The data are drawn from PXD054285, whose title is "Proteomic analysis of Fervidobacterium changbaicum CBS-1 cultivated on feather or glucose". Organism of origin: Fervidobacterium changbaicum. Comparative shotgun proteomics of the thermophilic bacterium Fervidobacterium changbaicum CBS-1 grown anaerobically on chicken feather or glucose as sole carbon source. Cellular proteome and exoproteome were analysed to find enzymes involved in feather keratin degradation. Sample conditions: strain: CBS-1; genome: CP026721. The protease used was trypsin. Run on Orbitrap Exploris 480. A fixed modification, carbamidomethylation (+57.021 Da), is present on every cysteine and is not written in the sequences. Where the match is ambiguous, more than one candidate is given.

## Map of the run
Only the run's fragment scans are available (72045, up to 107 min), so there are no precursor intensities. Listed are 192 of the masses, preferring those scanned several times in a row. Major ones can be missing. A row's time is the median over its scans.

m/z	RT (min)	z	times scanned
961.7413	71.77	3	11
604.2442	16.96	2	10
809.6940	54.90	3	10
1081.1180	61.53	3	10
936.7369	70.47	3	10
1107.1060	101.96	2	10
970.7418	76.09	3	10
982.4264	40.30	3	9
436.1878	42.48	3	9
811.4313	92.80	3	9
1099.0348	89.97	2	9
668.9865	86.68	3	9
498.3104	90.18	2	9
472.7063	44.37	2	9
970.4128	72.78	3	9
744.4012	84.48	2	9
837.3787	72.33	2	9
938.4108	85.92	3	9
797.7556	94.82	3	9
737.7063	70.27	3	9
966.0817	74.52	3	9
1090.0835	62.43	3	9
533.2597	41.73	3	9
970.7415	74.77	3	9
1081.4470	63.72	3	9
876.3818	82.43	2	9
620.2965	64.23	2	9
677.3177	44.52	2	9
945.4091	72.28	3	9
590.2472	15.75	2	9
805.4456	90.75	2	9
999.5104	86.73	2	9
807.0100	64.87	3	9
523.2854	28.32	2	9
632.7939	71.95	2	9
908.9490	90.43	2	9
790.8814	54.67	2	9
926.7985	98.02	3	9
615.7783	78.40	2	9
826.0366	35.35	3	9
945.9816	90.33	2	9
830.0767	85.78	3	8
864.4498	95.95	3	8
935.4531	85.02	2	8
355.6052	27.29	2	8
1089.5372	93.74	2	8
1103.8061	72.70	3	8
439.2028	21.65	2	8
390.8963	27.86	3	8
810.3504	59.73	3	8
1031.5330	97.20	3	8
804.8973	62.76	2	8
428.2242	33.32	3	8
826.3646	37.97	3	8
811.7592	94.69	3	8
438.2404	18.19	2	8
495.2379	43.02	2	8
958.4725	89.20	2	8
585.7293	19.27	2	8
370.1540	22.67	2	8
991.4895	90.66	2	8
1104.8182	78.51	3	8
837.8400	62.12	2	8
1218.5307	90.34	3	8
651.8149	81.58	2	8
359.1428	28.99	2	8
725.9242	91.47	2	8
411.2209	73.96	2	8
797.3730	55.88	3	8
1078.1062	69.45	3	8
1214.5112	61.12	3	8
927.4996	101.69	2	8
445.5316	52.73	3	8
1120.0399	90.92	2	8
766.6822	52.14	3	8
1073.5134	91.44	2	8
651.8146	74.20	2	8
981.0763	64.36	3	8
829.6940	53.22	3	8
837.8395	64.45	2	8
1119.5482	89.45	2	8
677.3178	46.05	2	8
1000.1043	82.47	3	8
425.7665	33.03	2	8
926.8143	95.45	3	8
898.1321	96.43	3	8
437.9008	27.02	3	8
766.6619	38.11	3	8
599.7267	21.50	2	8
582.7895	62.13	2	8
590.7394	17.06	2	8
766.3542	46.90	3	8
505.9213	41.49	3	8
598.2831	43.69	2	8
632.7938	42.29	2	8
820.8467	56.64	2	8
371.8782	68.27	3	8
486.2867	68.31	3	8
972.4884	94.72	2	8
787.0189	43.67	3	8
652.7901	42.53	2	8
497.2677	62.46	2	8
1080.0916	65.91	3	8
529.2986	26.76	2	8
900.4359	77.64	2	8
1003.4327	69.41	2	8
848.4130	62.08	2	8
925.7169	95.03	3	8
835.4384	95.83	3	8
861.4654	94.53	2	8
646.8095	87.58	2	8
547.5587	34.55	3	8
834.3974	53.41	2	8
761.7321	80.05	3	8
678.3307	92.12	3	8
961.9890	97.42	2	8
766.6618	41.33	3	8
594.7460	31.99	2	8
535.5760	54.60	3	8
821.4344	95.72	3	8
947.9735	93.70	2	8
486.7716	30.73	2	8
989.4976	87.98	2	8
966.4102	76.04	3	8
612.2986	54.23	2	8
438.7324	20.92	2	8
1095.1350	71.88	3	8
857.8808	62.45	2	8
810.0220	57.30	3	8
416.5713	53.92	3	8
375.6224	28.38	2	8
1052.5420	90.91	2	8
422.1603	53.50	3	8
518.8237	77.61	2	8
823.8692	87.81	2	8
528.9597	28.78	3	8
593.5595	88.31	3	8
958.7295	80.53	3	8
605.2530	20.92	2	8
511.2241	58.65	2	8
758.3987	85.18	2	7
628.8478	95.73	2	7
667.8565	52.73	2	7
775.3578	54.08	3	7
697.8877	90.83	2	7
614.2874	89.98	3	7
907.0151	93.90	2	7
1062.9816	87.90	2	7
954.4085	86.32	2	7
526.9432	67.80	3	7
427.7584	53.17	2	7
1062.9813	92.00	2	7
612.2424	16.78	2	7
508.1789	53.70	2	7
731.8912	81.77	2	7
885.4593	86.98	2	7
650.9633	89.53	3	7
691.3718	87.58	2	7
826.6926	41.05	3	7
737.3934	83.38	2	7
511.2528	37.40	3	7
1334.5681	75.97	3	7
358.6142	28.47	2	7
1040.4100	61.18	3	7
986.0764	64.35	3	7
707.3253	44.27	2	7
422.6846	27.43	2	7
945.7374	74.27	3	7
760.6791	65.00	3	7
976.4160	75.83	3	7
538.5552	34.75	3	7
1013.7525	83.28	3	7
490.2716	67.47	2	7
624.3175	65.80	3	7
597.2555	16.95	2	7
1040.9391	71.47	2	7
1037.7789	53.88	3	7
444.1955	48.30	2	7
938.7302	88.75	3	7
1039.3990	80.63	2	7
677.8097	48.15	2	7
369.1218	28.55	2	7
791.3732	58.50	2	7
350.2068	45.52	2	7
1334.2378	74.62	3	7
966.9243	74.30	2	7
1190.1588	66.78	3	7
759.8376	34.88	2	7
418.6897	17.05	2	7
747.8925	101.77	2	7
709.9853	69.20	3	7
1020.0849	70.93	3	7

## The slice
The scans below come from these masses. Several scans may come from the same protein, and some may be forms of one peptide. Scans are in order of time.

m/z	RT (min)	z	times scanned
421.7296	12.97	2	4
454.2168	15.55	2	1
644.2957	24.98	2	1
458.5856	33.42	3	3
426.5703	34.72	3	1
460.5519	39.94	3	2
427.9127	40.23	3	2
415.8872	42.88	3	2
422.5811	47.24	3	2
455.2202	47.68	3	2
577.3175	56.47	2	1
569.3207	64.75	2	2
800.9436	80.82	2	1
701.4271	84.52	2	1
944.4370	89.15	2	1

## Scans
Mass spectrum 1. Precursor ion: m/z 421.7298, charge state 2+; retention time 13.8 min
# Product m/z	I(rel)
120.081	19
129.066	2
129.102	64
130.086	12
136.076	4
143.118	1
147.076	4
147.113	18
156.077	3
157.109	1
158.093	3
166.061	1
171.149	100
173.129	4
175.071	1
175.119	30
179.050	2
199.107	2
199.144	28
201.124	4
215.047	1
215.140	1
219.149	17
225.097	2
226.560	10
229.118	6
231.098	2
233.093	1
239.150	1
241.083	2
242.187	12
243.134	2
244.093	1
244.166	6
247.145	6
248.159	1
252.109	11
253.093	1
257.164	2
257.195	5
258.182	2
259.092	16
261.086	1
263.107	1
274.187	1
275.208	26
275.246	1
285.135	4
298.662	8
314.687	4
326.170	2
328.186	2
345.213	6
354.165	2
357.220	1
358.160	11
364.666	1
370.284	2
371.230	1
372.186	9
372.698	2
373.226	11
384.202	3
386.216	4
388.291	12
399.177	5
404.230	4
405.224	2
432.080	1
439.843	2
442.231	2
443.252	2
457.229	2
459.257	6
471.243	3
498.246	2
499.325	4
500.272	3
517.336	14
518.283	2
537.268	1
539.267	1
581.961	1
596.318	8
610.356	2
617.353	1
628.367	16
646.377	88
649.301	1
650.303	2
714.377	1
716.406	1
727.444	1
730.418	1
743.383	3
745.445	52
First choice: VFHNPTK - fairly high, 85% or something unlisted - very low, 15%
From: NADH-dependent alcohol dehydrogenase (CBS1_07345, A0ABX5QTG6)
Annotated peaks:
147.113 y1+ +K
248.159 y2+ +T
345.213 y3+ +P
459.257 y4+ +N
596.318 y5+ +H
298.662 y5++
743.383 y6+ +F
247.145 b2+ +VF
384.202 b3+ +H
498.246 b4+ +N
129.102 y1-H2O+
130.086 y1-NH3+
328.186 y3-NH3+
442.231 y4-NH3+
219.149 a2+
120.081 imm F

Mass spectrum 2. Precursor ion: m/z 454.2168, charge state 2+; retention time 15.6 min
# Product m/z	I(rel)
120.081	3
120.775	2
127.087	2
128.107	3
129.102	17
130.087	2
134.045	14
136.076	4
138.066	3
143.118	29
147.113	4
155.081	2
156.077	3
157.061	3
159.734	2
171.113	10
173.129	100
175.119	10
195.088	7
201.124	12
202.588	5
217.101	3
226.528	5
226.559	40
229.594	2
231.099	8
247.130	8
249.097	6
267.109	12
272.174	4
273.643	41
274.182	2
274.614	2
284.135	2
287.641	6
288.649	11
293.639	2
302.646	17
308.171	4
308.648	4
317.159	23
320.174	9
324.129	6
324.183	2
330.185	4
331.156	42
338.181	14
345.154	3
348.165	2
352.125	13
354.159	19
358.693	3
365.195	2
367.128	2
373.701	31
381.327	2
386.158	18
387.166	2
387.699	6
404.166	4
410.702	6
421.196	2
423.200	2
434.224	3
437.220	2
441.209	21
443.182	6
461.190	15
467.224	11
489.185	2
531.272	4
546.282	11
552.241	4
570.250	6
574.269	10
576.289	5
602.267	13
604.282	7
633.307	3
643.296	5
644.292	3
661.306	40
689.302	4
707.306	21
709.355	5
First choice: SLHEHGID - high, 99%
From: NADH-dependent alcohol dehydrogenase (CBS1_07345, A0ABX5QTG6)
Annotated peaks:
134.045 y1+ +D
247.130 y2+ +I
441.209 y4+ +HG
570.250 y5+ +E
707.306 y6+ +H
354.159 y6++
410.702 y7++ +L
201.124 b2+ +SL
338.181 b3+ +H
467.224 b4+ +E
604.282 b5+ +H
302.646 b5++
661.306 b6+ +G
331.156 b6++
387.699 b7++ +I
423.200 y4-H2O+
552.241 y5-H2O+
689.302 y6-H2O+
345.154 y6-H2O++
320.174 b3-H2O+
293.639 b5-H2O++
643.296 b6-H2O+
173.129 a2+
576.289 a5+
633.307 a6+
143.118 int GI-CO
171.113 int GI
195.088 int HG
249.097 int HE-H2O
267.109 int HE
308.171 int HGI
324.129 int EHG
386.158 int HEH-H2O
404.166 int HEH
461.190 int HEHG

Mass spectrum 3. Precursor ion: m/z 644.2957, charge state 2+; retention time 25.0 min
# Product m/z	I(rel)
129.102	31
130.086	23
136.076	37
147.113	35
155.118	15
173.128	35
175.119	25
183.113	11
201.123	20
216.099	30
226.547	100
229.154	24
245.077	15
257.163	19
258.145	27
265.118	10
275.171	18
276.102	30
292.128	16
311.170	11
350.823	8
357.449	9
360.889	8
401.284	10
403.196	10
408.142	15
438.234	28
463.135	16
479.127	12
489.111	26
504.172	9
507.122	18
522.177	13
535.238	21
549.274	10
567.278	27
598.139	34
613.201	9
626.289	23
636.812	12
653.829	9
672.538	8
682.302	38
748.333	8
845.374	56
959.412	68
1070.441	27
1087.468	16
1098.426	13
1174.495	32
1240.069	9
First choice: unassigned

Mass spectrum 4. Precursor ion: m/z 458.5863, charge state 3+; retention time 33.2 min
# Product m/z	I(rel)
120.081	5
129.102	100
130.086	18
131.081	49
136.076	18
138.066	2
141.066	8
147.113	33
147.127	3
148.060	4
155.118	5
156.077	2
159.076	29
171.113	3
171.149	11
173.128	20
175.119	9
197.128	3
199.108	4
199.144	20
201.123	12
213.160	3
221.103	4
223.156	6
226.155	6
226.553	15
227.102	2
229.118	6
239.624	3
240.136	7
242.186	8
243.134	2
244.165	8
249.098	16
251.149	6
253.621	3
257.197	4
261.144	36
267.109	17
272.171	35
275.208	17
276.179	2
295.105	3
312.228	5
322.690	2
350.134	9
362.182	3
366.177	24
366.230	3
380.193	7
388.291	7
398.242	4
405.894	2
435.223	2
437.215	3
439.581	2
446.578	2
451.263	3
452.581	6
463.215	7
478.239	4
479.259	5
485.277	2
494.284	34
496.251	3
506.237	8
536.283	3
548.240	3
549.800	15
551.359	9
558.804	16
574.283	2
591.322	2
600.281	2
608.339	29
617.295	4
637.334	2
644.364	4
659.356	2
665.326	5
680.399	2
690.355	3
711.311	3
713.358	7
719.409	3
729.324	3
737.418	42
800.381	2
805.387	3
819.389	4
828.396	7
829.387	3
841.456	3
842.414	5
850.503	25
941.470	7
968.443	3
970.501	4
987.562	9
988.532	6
First choice: GTVEHIGEYLKK - high, 99%
From: NADH-dependent alcohol dehydrogenase (CBS1_07345, A0ABX5QTG6)
Annotated peaks:
147.113 y1+ +K
275.208 y2+ +K
388.291 y3+ +L
551.359 y4+ +Y
276.179 y4++
680.399 y5+ +E
737.418 y6+ +G
850.503 y7+ +I
987.562 y8+ +H
494.284 y8++
558.804 y9++ +E
608.339 y10++ +V
405.894 y10+++
439.581 y11+++ +T
159.076 b2+ +GT
637.334 b6+
129.102 y1-H2O+
130.086 y1-NH3+
257.197 y2-H2O+
719.409 y6-H2O+
485.277 y8-H2O++
549.800 y9-H2O++
141.066 b2-H2O+
240.136 b3-H2O+
506.237 b5-H2O+
253.621 b5-H2O++
805.387 b8-H2O+
968.443 b9-H2O+
131.081 a2+
452.581 precursor-H2O+++
171.113 int IG
173.128 int TV-CO
201.123 int TV
223.156 int HI-CO
229.118 int VE
242.186 int LK
249.098 int EH-H2O
251.149 int HI
267.109 int EH
350.134 int GEY
362.182 int EHI-H2O
366.177 int VEH
380.193 int EHI
437.215 int EHIG
463.215 int IGEY
479.259 int VEHI
136.076 imm Y

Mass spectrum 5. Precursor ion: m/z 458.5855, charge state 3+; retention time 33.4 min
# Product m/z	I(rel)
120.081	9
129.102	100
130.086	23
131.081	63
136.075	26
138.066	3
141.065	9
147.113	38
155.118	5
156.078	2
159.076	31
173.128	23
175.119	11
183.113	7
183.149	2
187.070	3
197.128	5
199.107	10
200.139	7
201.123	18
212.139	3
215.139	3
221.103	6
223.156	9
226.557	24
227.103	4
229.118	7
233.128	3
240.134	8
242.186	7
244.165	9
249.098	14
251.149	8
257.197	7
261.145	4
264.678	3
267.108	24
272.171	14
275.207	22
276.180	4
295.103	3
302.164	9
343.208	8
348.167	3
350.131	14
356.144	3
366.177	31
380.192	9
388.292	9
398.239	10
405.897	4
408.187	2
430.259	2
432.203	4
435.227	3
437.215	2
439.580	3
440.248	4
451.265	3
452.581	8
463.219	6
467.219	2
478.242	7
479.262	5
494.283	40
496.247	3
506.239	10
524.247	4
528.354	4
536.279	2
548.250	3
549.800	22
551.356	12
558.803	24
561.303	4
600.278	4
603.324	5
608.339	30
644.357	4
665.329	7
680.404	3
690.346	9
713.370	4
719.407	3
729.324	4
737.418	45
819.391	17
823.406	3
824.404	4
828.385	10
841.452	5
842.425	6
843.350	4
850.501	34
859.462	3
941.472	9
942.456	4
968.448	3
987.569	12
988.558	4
Same precursor as scan 4 and at about the same time. Shared peaks include that scan's y6+, y7+, y8+, y8++, y9++, y10++, y10+++ and y11+++.
First choice: GTVEHIGEYLKK - high, 99%
From: NADH-dependent alcohol dehydrogenase (CBS1_07345, A0ABX5QTG6)
Annotated peaks:
147.113 y1+ +K
275.207 y2+ +K
388.292 y3+ +L
551.356 y4+ +Y
276.180 y4++
680.404 y5+ +E
737.418 y6+ +G
850.501 y7+ +I
987.569 y8+ +H
494.283 y8++
558.803 y9++ +E
608.339 y10++ +V
405.897 y10+++
439.580 y11+++ +T
159.076 b2+ +GT
524.247 b5+ +VEH
129.102 y1-H2O+
130.086 y1-NH3+
257.197 y2-H2O+
719.407 y6-H2O+
549.800 y9-H2O++
141.065 b2-H2O+
240.134 b3-H2O+
506.239 b5-H2O+
968.448 b9-H2O+
131.081 a2+
496.247 a5+
452.581 precursor-H2O+++
173.128 int TV-CO
183.113 int TV-H2O
187.070 int GE
201.123 int TV
223.156 int HI-CO
229.118 int VE
242.186 int LK
249.098 int EH-H2O
251.149 int HI
267.108 int EH
348.167 int VEH-H2O
366.177 int VEH
380.192 int EHI
437.215 int EHIG
463.219 int IGEY
479.262 int VEHI
136.075 imm Y

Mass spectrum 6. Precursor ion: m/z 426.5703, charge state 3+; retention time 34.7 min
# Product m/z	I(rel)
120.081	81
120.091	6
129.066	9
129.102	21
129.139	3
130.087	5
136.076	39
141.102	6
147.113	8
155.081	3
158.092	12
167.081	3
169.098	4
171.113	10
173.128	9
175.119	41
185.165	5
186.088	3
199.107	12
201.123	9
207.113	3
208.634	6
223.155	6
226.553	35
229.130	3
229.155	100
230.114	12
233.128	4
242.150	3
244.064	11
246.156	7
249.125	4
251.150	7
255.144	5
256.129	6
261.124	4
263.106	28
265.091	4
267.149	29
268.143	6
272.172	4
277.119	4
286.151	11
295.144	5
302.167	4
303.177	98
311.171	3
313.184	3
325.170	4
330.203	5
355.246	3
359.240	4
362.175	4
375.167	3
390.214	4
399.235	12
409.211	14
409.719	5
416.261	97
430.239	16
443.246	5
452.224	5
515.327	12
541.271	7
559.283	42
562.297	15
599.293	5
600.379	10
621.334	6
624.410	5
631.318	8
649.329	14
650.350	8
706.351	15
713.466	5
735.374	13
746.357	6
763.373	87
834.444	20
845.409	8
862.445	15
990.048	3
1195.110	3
First choice: LREYSNVLGAR - high, 99%
From: Galactokinase (CBS1_01815, A0ABX5QQK0)
Annotated peaks:
175.119 y1+ +R
246.156 y2+ +A
303.177 y3+ +G
416.261 y4+ +L
208.634 y4++
515.327 y5+ +V
399.235 b3+ +LRE
562.297 b4+ +Y
649.329 b5+ +S
325.170 b5++
763.373 b6+ +N
862.445 b7+ +V
158.092 y1-NH3+
229.130 y2-NH3+
286.151 y3-NH3+
631.318 b5-H2O+
845.409 b7-NH3+
621.334 a5+
735.374 a6+
834.444 a7+
129.066 int GA
171.113 int LG
242.150 int LGA
136.076 imm Y

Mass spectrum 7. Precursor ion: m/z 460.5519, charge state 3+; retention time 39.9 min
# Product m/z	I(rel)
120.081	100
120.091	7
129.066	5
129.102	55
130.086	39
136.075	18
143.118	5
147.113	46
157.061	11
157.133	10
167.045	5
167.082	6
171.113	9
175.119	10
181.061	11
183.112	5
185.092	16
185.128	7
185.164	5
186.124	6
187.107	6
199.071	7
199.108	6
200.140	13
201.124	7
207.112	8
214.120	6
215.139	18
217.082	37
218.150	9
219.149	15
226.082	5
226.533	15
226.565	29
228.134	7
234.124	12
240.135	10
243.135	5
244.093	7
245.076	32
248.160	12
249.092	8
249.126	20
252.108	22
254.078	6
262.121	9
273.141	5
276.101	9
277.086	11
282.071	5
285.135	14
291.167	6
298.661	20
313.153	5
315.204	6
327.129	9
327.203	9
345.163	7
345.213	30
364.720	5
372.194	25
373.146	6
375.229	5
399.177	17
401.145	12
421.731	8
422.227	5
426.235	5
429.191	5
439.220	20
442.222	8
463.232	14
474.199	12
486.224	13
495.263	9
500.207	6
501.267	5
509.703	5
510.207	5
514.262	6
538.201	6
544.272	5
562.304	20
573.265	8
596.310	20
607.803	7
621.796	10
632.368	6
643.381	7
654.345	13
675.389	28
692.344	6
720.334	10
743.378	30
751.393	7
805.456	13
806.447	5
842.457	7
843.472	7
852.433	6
Against scan 1, this peptide measures about 537.19 Da heavier. The peaks in common include scan 1's y1+, y2+, y3+, y5+, y5++ and y6+.
First choice: M[+15.9949]ENFVFHNPTK - high, 99%
From: NADH-dependent alcohol dehydrogenase (CBS1_07345, A0ABX5QTG6)
Annotated peaks:
147.113 y1+ +K
248.160 y2+ +T
345.213 y3+ +P
596.310 y5+ +HN
298.661 y5++
743.378 y6+ +F
372.194 y6++
842.457 y7+ +V
421.731 y7++
495.263 y8++ +F
277.086 b2+ +M[+15.9949]E
538.201 b4+ +NF
129.102 y1-H2O+
130.086 y1-NH3+
327.203 y3-H2O+
442.222 y4-NH3+
607.803 y10-H2O++
327.129 b3-CH4SO+
474.199 b4-CH4SO+
573.265 b5-CH4SO+
720.334 b6-CH4SO+
509.703 b8-NH3++
249.092 a2+
439.220 precursor-CH4SO+++
399.177 int FHN
120.081 imm F
510.207 b8-NH3++ iso1
Apparently also in the isolation window: KPEALDPIQVGSK, 3+, precursor 461.26. Ions: y3+ 291.167, b4+ 426.235, b6+ 654.345, b7+ 751.393

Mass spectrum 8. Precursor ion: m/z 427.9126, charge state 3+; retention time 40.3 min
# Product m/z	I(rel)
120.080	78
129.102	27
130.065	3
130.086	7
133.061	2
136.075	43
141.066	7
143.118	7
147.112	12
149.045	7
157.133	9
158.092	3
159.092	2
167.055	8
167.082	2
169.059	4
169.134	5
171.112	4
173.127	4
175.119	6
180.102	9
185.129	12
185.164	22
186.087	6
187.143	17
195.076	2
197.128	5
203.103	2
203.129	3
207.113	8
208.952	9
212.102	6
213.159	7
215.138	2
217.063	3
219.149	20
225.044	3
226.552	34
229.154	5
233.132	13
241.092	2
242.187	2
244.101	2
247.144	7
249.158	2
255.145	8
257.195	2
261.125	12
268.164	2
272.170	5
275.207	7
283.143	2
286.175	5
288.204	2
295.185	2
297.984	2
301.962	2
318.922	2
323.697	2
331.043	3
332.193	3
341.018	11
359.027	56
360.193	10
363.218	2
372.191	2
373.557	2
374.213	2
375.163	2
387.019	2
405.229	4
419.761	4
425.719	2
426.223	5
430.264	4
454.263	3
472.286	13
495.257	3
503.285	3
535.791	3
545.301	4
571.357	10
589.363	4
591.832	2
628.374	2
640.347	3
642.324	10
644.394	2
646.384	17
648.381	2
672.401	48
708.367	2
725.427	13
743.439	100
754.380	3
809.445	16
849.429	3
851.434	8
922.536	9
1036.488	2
First choice: VLM[+15.9949]LYGGGSIKK - high, 99%
From: NADH-dependent alcohol dehydrogenase (CBS1_07345, A0ABX5QTG6)
Annotated peaks:
147.112 y1+ +K
275.207 y2+ +K
589.363 y6+
295.185 y6++
646.384 y7+ +G
323.697 y7++
809.445 y8+ +Y
405.229 y8++
922.536 y9+ +L
591.832 y11++ +LM[+15.9949]
213.159 b2+ +VL
360.193 b3+ +M[+15.9949]
129.102 y1-H2O+
130.086 y1-NH3+
257.195 y2-H2O+
571.357 y6-H2O+
628.374 y7-H2O+
185.164 a2+
136.075 imm Y

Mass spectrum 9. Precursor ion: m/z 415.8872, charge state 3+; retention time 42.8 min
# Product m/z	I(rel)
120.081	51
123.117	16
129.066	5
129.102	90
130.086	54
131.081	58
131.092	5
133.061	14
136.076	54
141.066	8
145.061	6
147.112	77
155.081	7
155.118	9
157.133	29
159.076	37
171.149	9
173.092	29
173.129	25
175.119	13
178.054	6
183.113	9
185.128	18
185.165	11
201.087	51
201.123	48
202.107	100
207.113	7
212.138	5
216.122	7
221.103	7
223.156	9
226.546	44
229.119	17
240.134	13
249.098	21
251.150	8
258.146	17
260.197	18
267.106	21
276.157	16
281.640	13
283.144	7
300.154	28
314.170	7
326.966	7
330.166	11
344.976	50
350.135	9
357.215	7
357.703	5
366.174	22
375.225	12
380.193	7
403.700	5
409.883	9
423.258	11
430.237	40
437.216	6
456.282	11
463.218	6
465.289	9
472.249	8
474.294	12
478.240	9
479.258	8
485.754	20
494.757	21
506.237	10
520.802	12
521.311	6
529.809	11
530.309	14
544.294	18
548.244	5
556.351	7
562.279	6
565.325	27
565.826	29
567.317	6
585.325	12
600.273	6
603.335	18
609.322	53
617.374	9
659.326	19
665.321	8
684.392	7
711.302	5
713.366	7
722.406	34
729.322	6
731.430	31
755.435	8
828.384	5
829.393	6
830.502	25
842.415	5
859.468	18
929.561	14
Against scan 5, this peptide measures about 128.09 Da lighter. Shared peaks include that scan's b2+ and y1+. Shifted by that mass, divided by the ion's charge: that scan's y3+ to 260.197 (y2+ here), y4+ to 423.258 (y3+ here), y4++ to 212.138 (y3++ here), y6+ to 609.322 (y5+ here), y7+ to 722.406 (y6+ here).
First choice: GTVEHIGEYLK - high, 99%
From: NADH-dependent alcohol dehydrogenase (CBS1_07345, A0ABX5QTG6)
Annotated peaks:
147.112 y1+ +K
260.197 y2+ +L
423.258 y3+ +Y
212.138 y3++
609.322 y5+ +GE
722.406 y6+ +I
859.468 y7+ +H
430.237 y7++
494.757 y8++ +E
544.294 y9++ +V
159.076 b2+ +GT
258.146 b3+ +V
129.102 y1-H2O+
130.086 y1-NH3+
485.754 y8-H2O++
141.066 b2-H2O+
240.134 b3-H2O+
506.237 b5-H2O+
131.081 a2+
409.883 precursor-H2O+++
300.154 int IGE
330.166 int TVE
350.135 int GEY
380.193 int EHI
437.216 int EHIG
463.218 int IGEY
479.258 int VEHI
136.076 imm Y

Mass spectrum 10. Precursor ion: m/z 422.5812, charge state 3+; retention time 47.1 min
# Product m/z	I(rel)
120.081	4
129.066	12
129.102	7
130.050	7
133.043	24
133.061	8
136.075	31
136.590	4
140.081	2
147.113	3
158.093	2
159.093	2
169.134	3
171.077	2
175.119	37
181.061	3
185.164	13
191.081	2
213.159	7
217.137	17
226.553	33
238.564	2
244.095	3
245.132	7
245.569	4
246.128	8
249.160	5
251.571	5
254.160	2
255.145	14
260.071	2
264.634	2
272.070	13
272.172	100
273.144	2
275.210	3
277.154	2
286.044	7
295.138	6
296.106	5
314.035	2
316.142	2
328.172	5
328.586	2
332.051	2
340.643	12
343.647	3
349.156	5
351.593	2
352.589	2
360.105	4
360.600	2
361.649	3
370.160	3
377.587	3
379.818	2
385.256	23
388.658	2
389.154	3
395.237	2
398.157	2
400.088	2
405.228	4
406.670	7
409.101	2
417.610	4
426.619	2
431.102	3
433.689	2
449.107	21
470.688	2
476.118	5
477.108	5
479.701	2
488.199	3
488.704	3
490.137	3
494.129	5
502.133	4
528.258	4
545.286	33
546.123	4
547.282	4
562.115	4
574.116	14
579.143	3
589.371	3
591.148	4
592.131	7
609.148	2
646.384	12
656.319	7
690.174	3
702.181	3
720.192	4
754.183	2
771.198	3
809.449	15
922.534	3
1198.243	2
Compared with scan 8, the neutral mass is about 15.99 Da lighter. The peaks in common include scan 8's b2+, y1+, y2+, y6+, y7+, y8+, y8++ and y9+.
First choice: VLMLYGGGSIKK - fairly high, 90%
From: NADH-dependent alcohol dehydrogenase (CBS1_07345, A0ABX5QTG6)
Annotated peaks:
147.113 y1+ +K
275.210 y2+ +K
589.371 y6+
646.384 y7+ +G
809.449 y8+ +Y
405.228 y8++
922.534 y9+ +L
213.159 b2+ +VL
129.102 y1-H2O+
185.164 a2+
136.075 imm Y

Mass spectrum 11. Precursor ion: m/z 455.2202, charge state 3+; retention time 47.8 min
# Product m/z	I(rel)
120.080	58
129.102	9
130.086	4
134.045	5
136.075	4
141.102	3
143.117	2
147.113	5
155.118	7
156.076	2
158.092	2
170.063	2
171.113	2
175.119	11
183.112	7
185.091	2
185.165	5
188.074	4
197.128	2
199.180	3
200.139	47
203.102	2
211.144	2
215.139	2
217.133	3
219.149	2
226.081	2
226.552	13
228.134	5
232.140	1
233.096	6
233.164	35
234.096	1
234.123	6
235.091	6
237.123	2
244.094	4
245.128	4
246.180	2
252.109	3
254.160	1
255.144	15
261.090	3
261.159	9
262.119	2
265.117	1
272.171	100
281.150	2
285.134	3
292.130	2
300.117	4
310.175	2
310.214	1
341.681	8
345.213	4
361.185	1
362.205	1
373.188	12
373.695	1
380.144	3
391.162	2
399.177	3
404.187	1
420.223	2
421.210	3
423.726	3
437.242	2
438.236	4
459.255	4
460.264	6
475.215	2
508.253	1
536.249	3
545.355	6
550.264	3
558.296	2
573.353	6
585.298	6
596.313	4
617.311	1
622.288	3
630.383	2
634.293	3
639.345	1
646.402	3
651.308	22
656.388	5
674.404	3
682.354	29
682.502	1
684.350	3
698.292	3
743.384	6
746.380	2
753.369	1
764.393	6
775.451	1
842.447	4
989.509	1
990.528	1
Against scan 7, the neutral mass is about 16.00 Da lighter. Shared peaks include that scan's y1+, y3+, y5+, y6+ and y7+. Moved by the same mass: scan 7's b2+ to 261.090.
First choice: MENFVFHNPTK - high, 99%
From: NADH-dependent alcohol dehydrogenase (CBS1_07345, A0ABX5QTG6)
Annotated peaks:
147.113 y1+ +K
345.213 y3+ +PT
459.255 y4+ +N
596.313 y5+ +H
743.384 y6+ +F
842.447 y7+ +V
989.509 y8+ +F
261.090 b2+ +ME
129.102 y1-H2O+
130.086 y1-NH3+
233.096 a2+
120.080 imm F

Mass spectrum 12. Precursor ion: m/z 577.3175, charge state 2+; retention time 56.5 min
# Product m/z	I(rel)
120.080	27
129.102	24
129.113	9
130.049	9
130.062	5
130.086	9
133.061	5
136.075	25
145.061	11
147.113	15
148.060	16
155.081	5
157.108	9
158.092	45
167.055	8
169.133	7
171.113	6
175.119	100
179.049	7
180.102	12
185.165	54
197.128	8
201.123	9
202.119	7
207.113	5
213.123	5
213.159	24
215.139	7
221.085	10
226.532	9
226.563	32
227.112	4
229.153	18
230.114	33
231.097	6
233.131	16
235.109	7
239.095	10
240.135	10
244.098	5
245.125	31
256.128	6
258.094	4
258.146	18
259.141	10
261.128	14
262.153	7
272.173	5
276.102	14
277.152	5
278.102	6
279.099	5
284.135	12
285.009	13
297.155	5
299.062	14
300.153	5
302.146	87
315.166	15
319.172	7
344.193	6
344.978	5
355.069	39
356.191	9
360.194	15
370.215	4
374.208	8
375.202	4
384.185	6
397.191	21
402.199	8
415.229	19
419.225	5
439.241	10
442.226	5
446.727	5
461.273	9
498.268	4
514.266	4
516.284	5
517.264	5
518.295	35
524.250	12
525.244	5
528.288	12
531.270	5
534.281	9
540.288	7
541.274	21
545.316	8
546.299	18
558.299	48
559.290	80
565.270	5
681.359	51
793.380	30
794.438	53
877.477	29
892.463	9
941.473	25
Against scan 8, this peptide measures about 128.10 Da lighter. Recurring here: that scan's b2+, b3+ and y1+. Shifted by that mass: scan 8's y6+ to 461.273 (y5+ here), y7+ to 518.295 (y6+ here), y8+ to 681.359 (y7+ here), y9+ to 794.438 (y8+ here).
First choice: VLM[+15.9949]LYGGGSIK - high, 99%
From: NADH-dependent alcohol dehydrogenase (CBS1_07345, A0ABX5QTG6)
Annotated peaks:
147.113 y1+ +K
461.273 y5+
518.295 y6+ +G
681.359 y7+ +Y
794.438 y8+ +L
941.473 y9+ +M[+15.9949]
213.159 b2+ +VL
360.194 b3+ +M[+15.9949]
129.102 y1-H2O+
130.086 y1-NH3+
877.477 y9-CH4SO+
185.165 a2+
545.316 precursor-CH4SO++
240.135 int GSI-H2O
258.146 int GSI
315.166 int GGSI
374.208 int LM[+15.9949]L
136.075 imm Y

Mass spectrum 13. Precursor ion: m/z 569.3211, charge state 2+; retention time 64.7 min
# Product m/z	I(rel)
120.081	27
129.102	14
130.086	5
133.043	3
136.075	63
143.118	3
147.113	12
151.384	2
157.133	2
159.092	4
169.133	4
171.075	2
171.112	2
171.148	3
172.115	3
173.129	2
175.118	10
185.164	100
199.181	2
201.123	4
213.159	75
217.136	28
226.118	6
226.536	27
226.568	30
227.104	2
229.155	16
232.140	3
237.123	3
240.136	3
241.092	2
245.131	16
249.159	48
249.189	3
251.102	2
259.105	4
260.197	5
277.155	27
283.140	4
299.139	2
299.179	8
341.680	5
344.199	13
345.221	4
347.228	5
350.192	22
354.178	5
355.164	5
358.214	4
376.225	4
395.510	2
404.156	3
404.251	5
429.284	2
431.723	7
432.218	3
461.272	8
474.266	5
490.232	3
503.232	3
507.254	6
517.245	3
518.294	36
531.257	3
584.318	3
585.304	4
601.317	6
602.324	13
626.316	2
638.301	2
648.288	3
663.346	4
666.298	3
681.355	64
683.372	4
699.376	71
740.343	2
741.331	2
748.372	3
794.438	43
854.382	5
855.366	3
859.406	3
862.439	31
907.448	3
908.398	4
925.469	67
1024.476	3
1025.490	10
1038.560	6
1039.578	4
Against scan 12, the neutral mass is about 15.99 Da lighter. Recurring here: scan 12's b2+, y1+, y5+, y6+, y7+ and y8+. Shifted by that mass: scan 12's b3+ to 344.199.
First choice: VLMLYGGGSIK - high, 99%
From: NADH-dependent alcohol dehydrogenase (CBS1_07345, A0ABX5QTG6)
Annotated peaks:
147.113 y1+ +K
260.197 y2+ +I
347.228 y3+ +S
404.251 y4+ +G
461.272 y5+ +G
518.294 y6+ +G
681.355 y7+ +Y
794.438 y8+ +L
1038.560 y10+ +LM
213.159 b2+ +VL
344.199 b3+ +M
129.102 y1-H2O+
130.086 y1-NH3+
663.346 y7-H2O+
185.164 a2+
173.129 int SI-CO
201.123 int SI
217.136 int LM-CO
245.131 int LM
249.159 int LY-CO
259.105 int GGGS
277.155 int LY
358.214 int LML
136.075 imm Y

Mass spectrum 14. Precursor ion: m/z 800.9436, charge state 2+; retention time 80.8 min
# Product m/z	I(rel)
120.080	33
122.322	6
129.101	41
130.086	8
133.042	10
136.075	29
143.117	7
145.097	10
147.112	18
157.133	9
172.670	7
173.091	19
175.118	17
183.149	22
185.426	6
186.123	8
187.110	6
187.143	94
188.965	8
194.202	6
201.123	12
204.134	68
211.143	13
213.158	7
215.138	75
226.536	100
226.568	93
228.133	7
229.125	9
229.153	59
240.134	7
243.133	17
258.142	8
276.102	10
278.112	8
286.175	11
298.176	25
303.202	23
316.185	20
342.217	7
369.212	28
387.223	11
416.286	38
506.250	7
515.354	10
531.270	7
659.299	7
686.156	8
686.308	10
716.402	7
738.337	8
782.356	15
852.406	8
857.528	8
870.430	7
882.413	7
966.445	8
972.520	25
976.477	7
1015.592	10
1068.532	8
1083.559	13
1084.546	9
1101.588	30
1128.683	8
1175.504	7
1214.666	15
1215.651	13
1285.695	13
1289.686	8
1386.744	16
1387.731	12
First choice: TLTALEDDNLVLVGK - high, 99%
From: Galactokinase (CBS1_01815, A0ABX5QQK0)
Annotated peaks:
147.112 y1+ +K
204.134 y2+ +G
303.202 y3+ +V
416.286 y4+ +L
515.354 y5+ +V
1214.666 y11+
1285.695 y12+ +A
1386.744 y13+ +T
215.138 b2+ +TL
316.185 b3+ +T
387.223 b4+ +A
129.101 y1-H2O+
130.086 y1-NH3+
186.123 y2-H2O+
187.110 y2-NH3+
286.175 y3-NH3+
1083.559 y10-H2O+
1084.546 y10-NH3+
298.176 b3-H2O+
369.212 b4-H2O+
187.143 a2+
145.097 int TA-CO
173.091 int TA
213.158 int LV
228.133 int NL
243.133 int LE

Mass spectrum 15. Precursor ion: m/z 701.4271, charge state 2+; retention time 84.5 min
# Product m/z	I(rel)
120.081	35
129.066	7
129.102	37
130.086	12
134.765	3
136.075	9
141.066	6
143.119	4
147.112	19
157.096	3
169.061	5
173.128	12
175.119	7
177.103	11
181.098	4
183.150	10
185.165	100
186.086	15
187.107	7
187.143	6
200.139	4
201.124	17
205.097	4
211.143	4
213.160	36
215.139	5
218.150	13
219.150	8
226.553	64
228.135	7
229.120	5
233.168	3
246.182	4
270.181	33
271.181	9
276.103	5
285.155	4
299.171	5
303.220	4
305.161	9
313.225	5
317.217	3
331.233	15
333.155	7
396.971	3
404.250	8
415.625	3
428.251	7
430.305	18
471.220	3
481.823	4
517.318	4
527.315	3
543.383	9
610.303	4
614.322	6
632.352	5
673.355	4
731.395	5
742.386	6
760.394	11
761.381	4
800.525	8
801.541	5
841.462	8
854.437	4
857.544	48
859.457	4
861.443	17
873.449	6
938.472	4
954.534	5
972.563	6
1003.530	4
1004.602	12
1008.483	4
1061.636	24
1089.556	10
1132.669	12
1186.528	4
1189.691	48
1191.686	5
First choice: IVGAGFGGSIIVLAK - high, 99%
From: Galactokinase (CBS1_01815, A0ABX5QQK0)
Annotated peaks:
147.112 y1+ +K
218.150 y2+ +A
331.233 y3+ +L
430.305 y4+ +V
543.383 y5+ +I
800.525 y8+ +GSI
857.544 y9+ +G
1004.602 y10+ +F
1061.636 y11+ +G
1132.669 y12+ +A
1189.691 y13+ +G
213.160 b2+ +IV
270.181 b3+ +G
859.457 b10+
972.563 b11+ +I
129.102 y1-H2O+
130.086 y1-NH3+
200.139 y2-H2O+
201.124 y2-NH3+
313.225 y3-H2O+
841.462 b10-H2O+
954.534 b11-H2O+
185.165 a2+
129.066 int GA
157.096 int VG
177.103 int GF-CO
186.086 int GAG
205.097 int GF
228.135 int VGA
285.155 int VGAG
333.155 int GAGF
120.081 imm F

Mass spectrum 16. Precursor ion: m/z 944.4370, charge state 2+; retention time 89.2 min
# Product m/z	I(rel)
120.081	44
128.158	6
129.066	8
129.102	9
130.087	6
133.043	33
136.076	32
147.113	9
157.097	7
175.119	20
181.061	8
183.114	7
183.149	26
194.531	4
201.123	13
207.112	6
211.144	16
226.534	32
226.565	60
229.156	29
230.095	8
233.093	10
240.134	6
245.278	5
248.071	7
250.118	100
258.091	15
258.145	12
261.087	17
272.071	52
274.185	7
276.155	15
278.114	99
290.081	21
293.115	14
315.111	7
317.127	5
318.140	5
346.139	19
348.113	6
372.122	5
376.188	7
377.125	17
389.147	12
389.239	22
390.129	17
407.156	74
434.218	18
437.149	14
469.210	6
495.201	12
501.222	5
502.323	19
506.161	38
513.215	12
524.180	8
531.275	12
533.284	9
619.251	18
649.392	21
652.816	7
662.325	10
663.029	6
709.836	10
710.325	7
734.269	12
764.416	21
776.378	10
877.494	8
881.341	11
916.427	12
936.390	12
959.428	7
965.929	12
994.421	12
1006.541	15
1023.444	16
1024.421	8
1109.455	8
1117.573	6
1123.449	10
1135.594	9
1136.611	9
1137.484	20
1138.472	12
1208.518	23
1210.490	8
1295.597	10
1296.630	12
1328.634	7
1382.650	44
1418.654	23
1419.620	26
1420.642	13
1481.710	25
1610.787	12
First choice: NYEVSCEEIDFLIEK - high, 99%
From: Galactokinase (CBS1_01815, A0ABX5QQK0)
Annotated peaks:
147.113 y1+ +K
276.155 y2+ +E
389.239 y3+ +I
502.323 y4+ +L
649.392 y5+ +F
764.416 y6+ +D
877.494 y7+ +I
1006.541 y8+ +E
1135.594 y9+ +E
1382.650 y11+ +SC
1481.710 y12+ +V
278.114 b2+ +NY
407.156 b3+ +E
129.102 y1-H2O+
130.087 y1-NH3+
258.145 y2-H2O+
1117.573 y9-H2O+
261.087 b2-NH3+
389.147 b3-H2O+
390.129 b3-NH3+
250.118 a2+
248.071 int SC
272.071 int CE-H2O
290.081 int CE
293.115 int YE
376.188 int IDF
120.081 imm F
133.043 imm C(cam)
136.076 imm Y

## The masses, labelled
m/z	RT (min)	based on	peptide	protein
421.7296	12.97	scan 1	VFHNPTK	NADH-dependent alcohol dehydrogenase (A0ABX5QTG6)
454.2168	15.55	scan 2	SLHEHGID	NADH-dependent alcohol dehydrogenase (A0ABX5QTG6)
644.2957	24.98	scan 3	unlabelled	-
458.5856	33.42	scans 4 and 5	GTVEHIGEYLKK	NADH-dependent alcohol dehydrogenase (A0ABX5QTG6)
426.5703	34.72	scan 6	LREYSNVLGAR	Galactokinase (A0ABX5QQK0)
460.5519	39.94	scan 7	M[+15.9949]ENFVFHNPTK	NADH-dependent alcohol dehydrogenase (A0ABX5QTG6)
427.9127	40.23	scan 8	VLM[+15.9949]LYGGGSIKK	NADH-dependent alcohol dehydrogenase (A0ABX5QTG6)
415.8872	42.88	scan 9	GTVEHIGEYLK	NADH-dependent alcohol dehydrogenase (A0ABX5QTG6)
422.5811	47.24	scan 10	VLMLYGGGSIKK	NADH-dependent alcohol dehydrogenase (A0ABX5QTG6)
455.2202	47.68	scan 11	MENFVFHNPTK	NADH-dependent alcohol dehydrogenase (A0ABX5QTG6)
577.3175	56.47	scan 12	VLM[+15.9949]LYGGGSIK	NADH-dependent alcohol dehydrogenase (A0ABX5QTG6)
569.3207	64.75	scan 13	VLMLYGGGSIK	NADH-dependent alcohol dehydrogenase (A0ABX5QTG6)
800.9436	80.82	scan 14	TLTALEDDNLVLVGK	Galactokinase (A0ABX5QQK0)
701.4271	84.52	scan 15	IVGAGFGGSIIVLAK	Galactokinase (A0ABX5QQK0)
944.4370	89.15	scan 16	NYEVSCEEIDFLIEK	Galactokinase (A0ABX5QQK0)

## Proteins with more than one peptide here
- Scans 1, 2, 4, 5, 7, 8, 9, 10, 11, 12 and 13: 7 peptides of NADH-dependent alcohol dehydrogenase (CBS1_07345, A0ABX5QTG6). These scans cover residues 1-11, 17-28, 34-45 and 55-62 of its 385 residues.
- Scans 6, 14, 15 and 16: 4 peptides of Galactokinase (CBS1_01815, A0ABX5QQK0). These scans cover residues 253-267 and 279-319 of its 356 residues.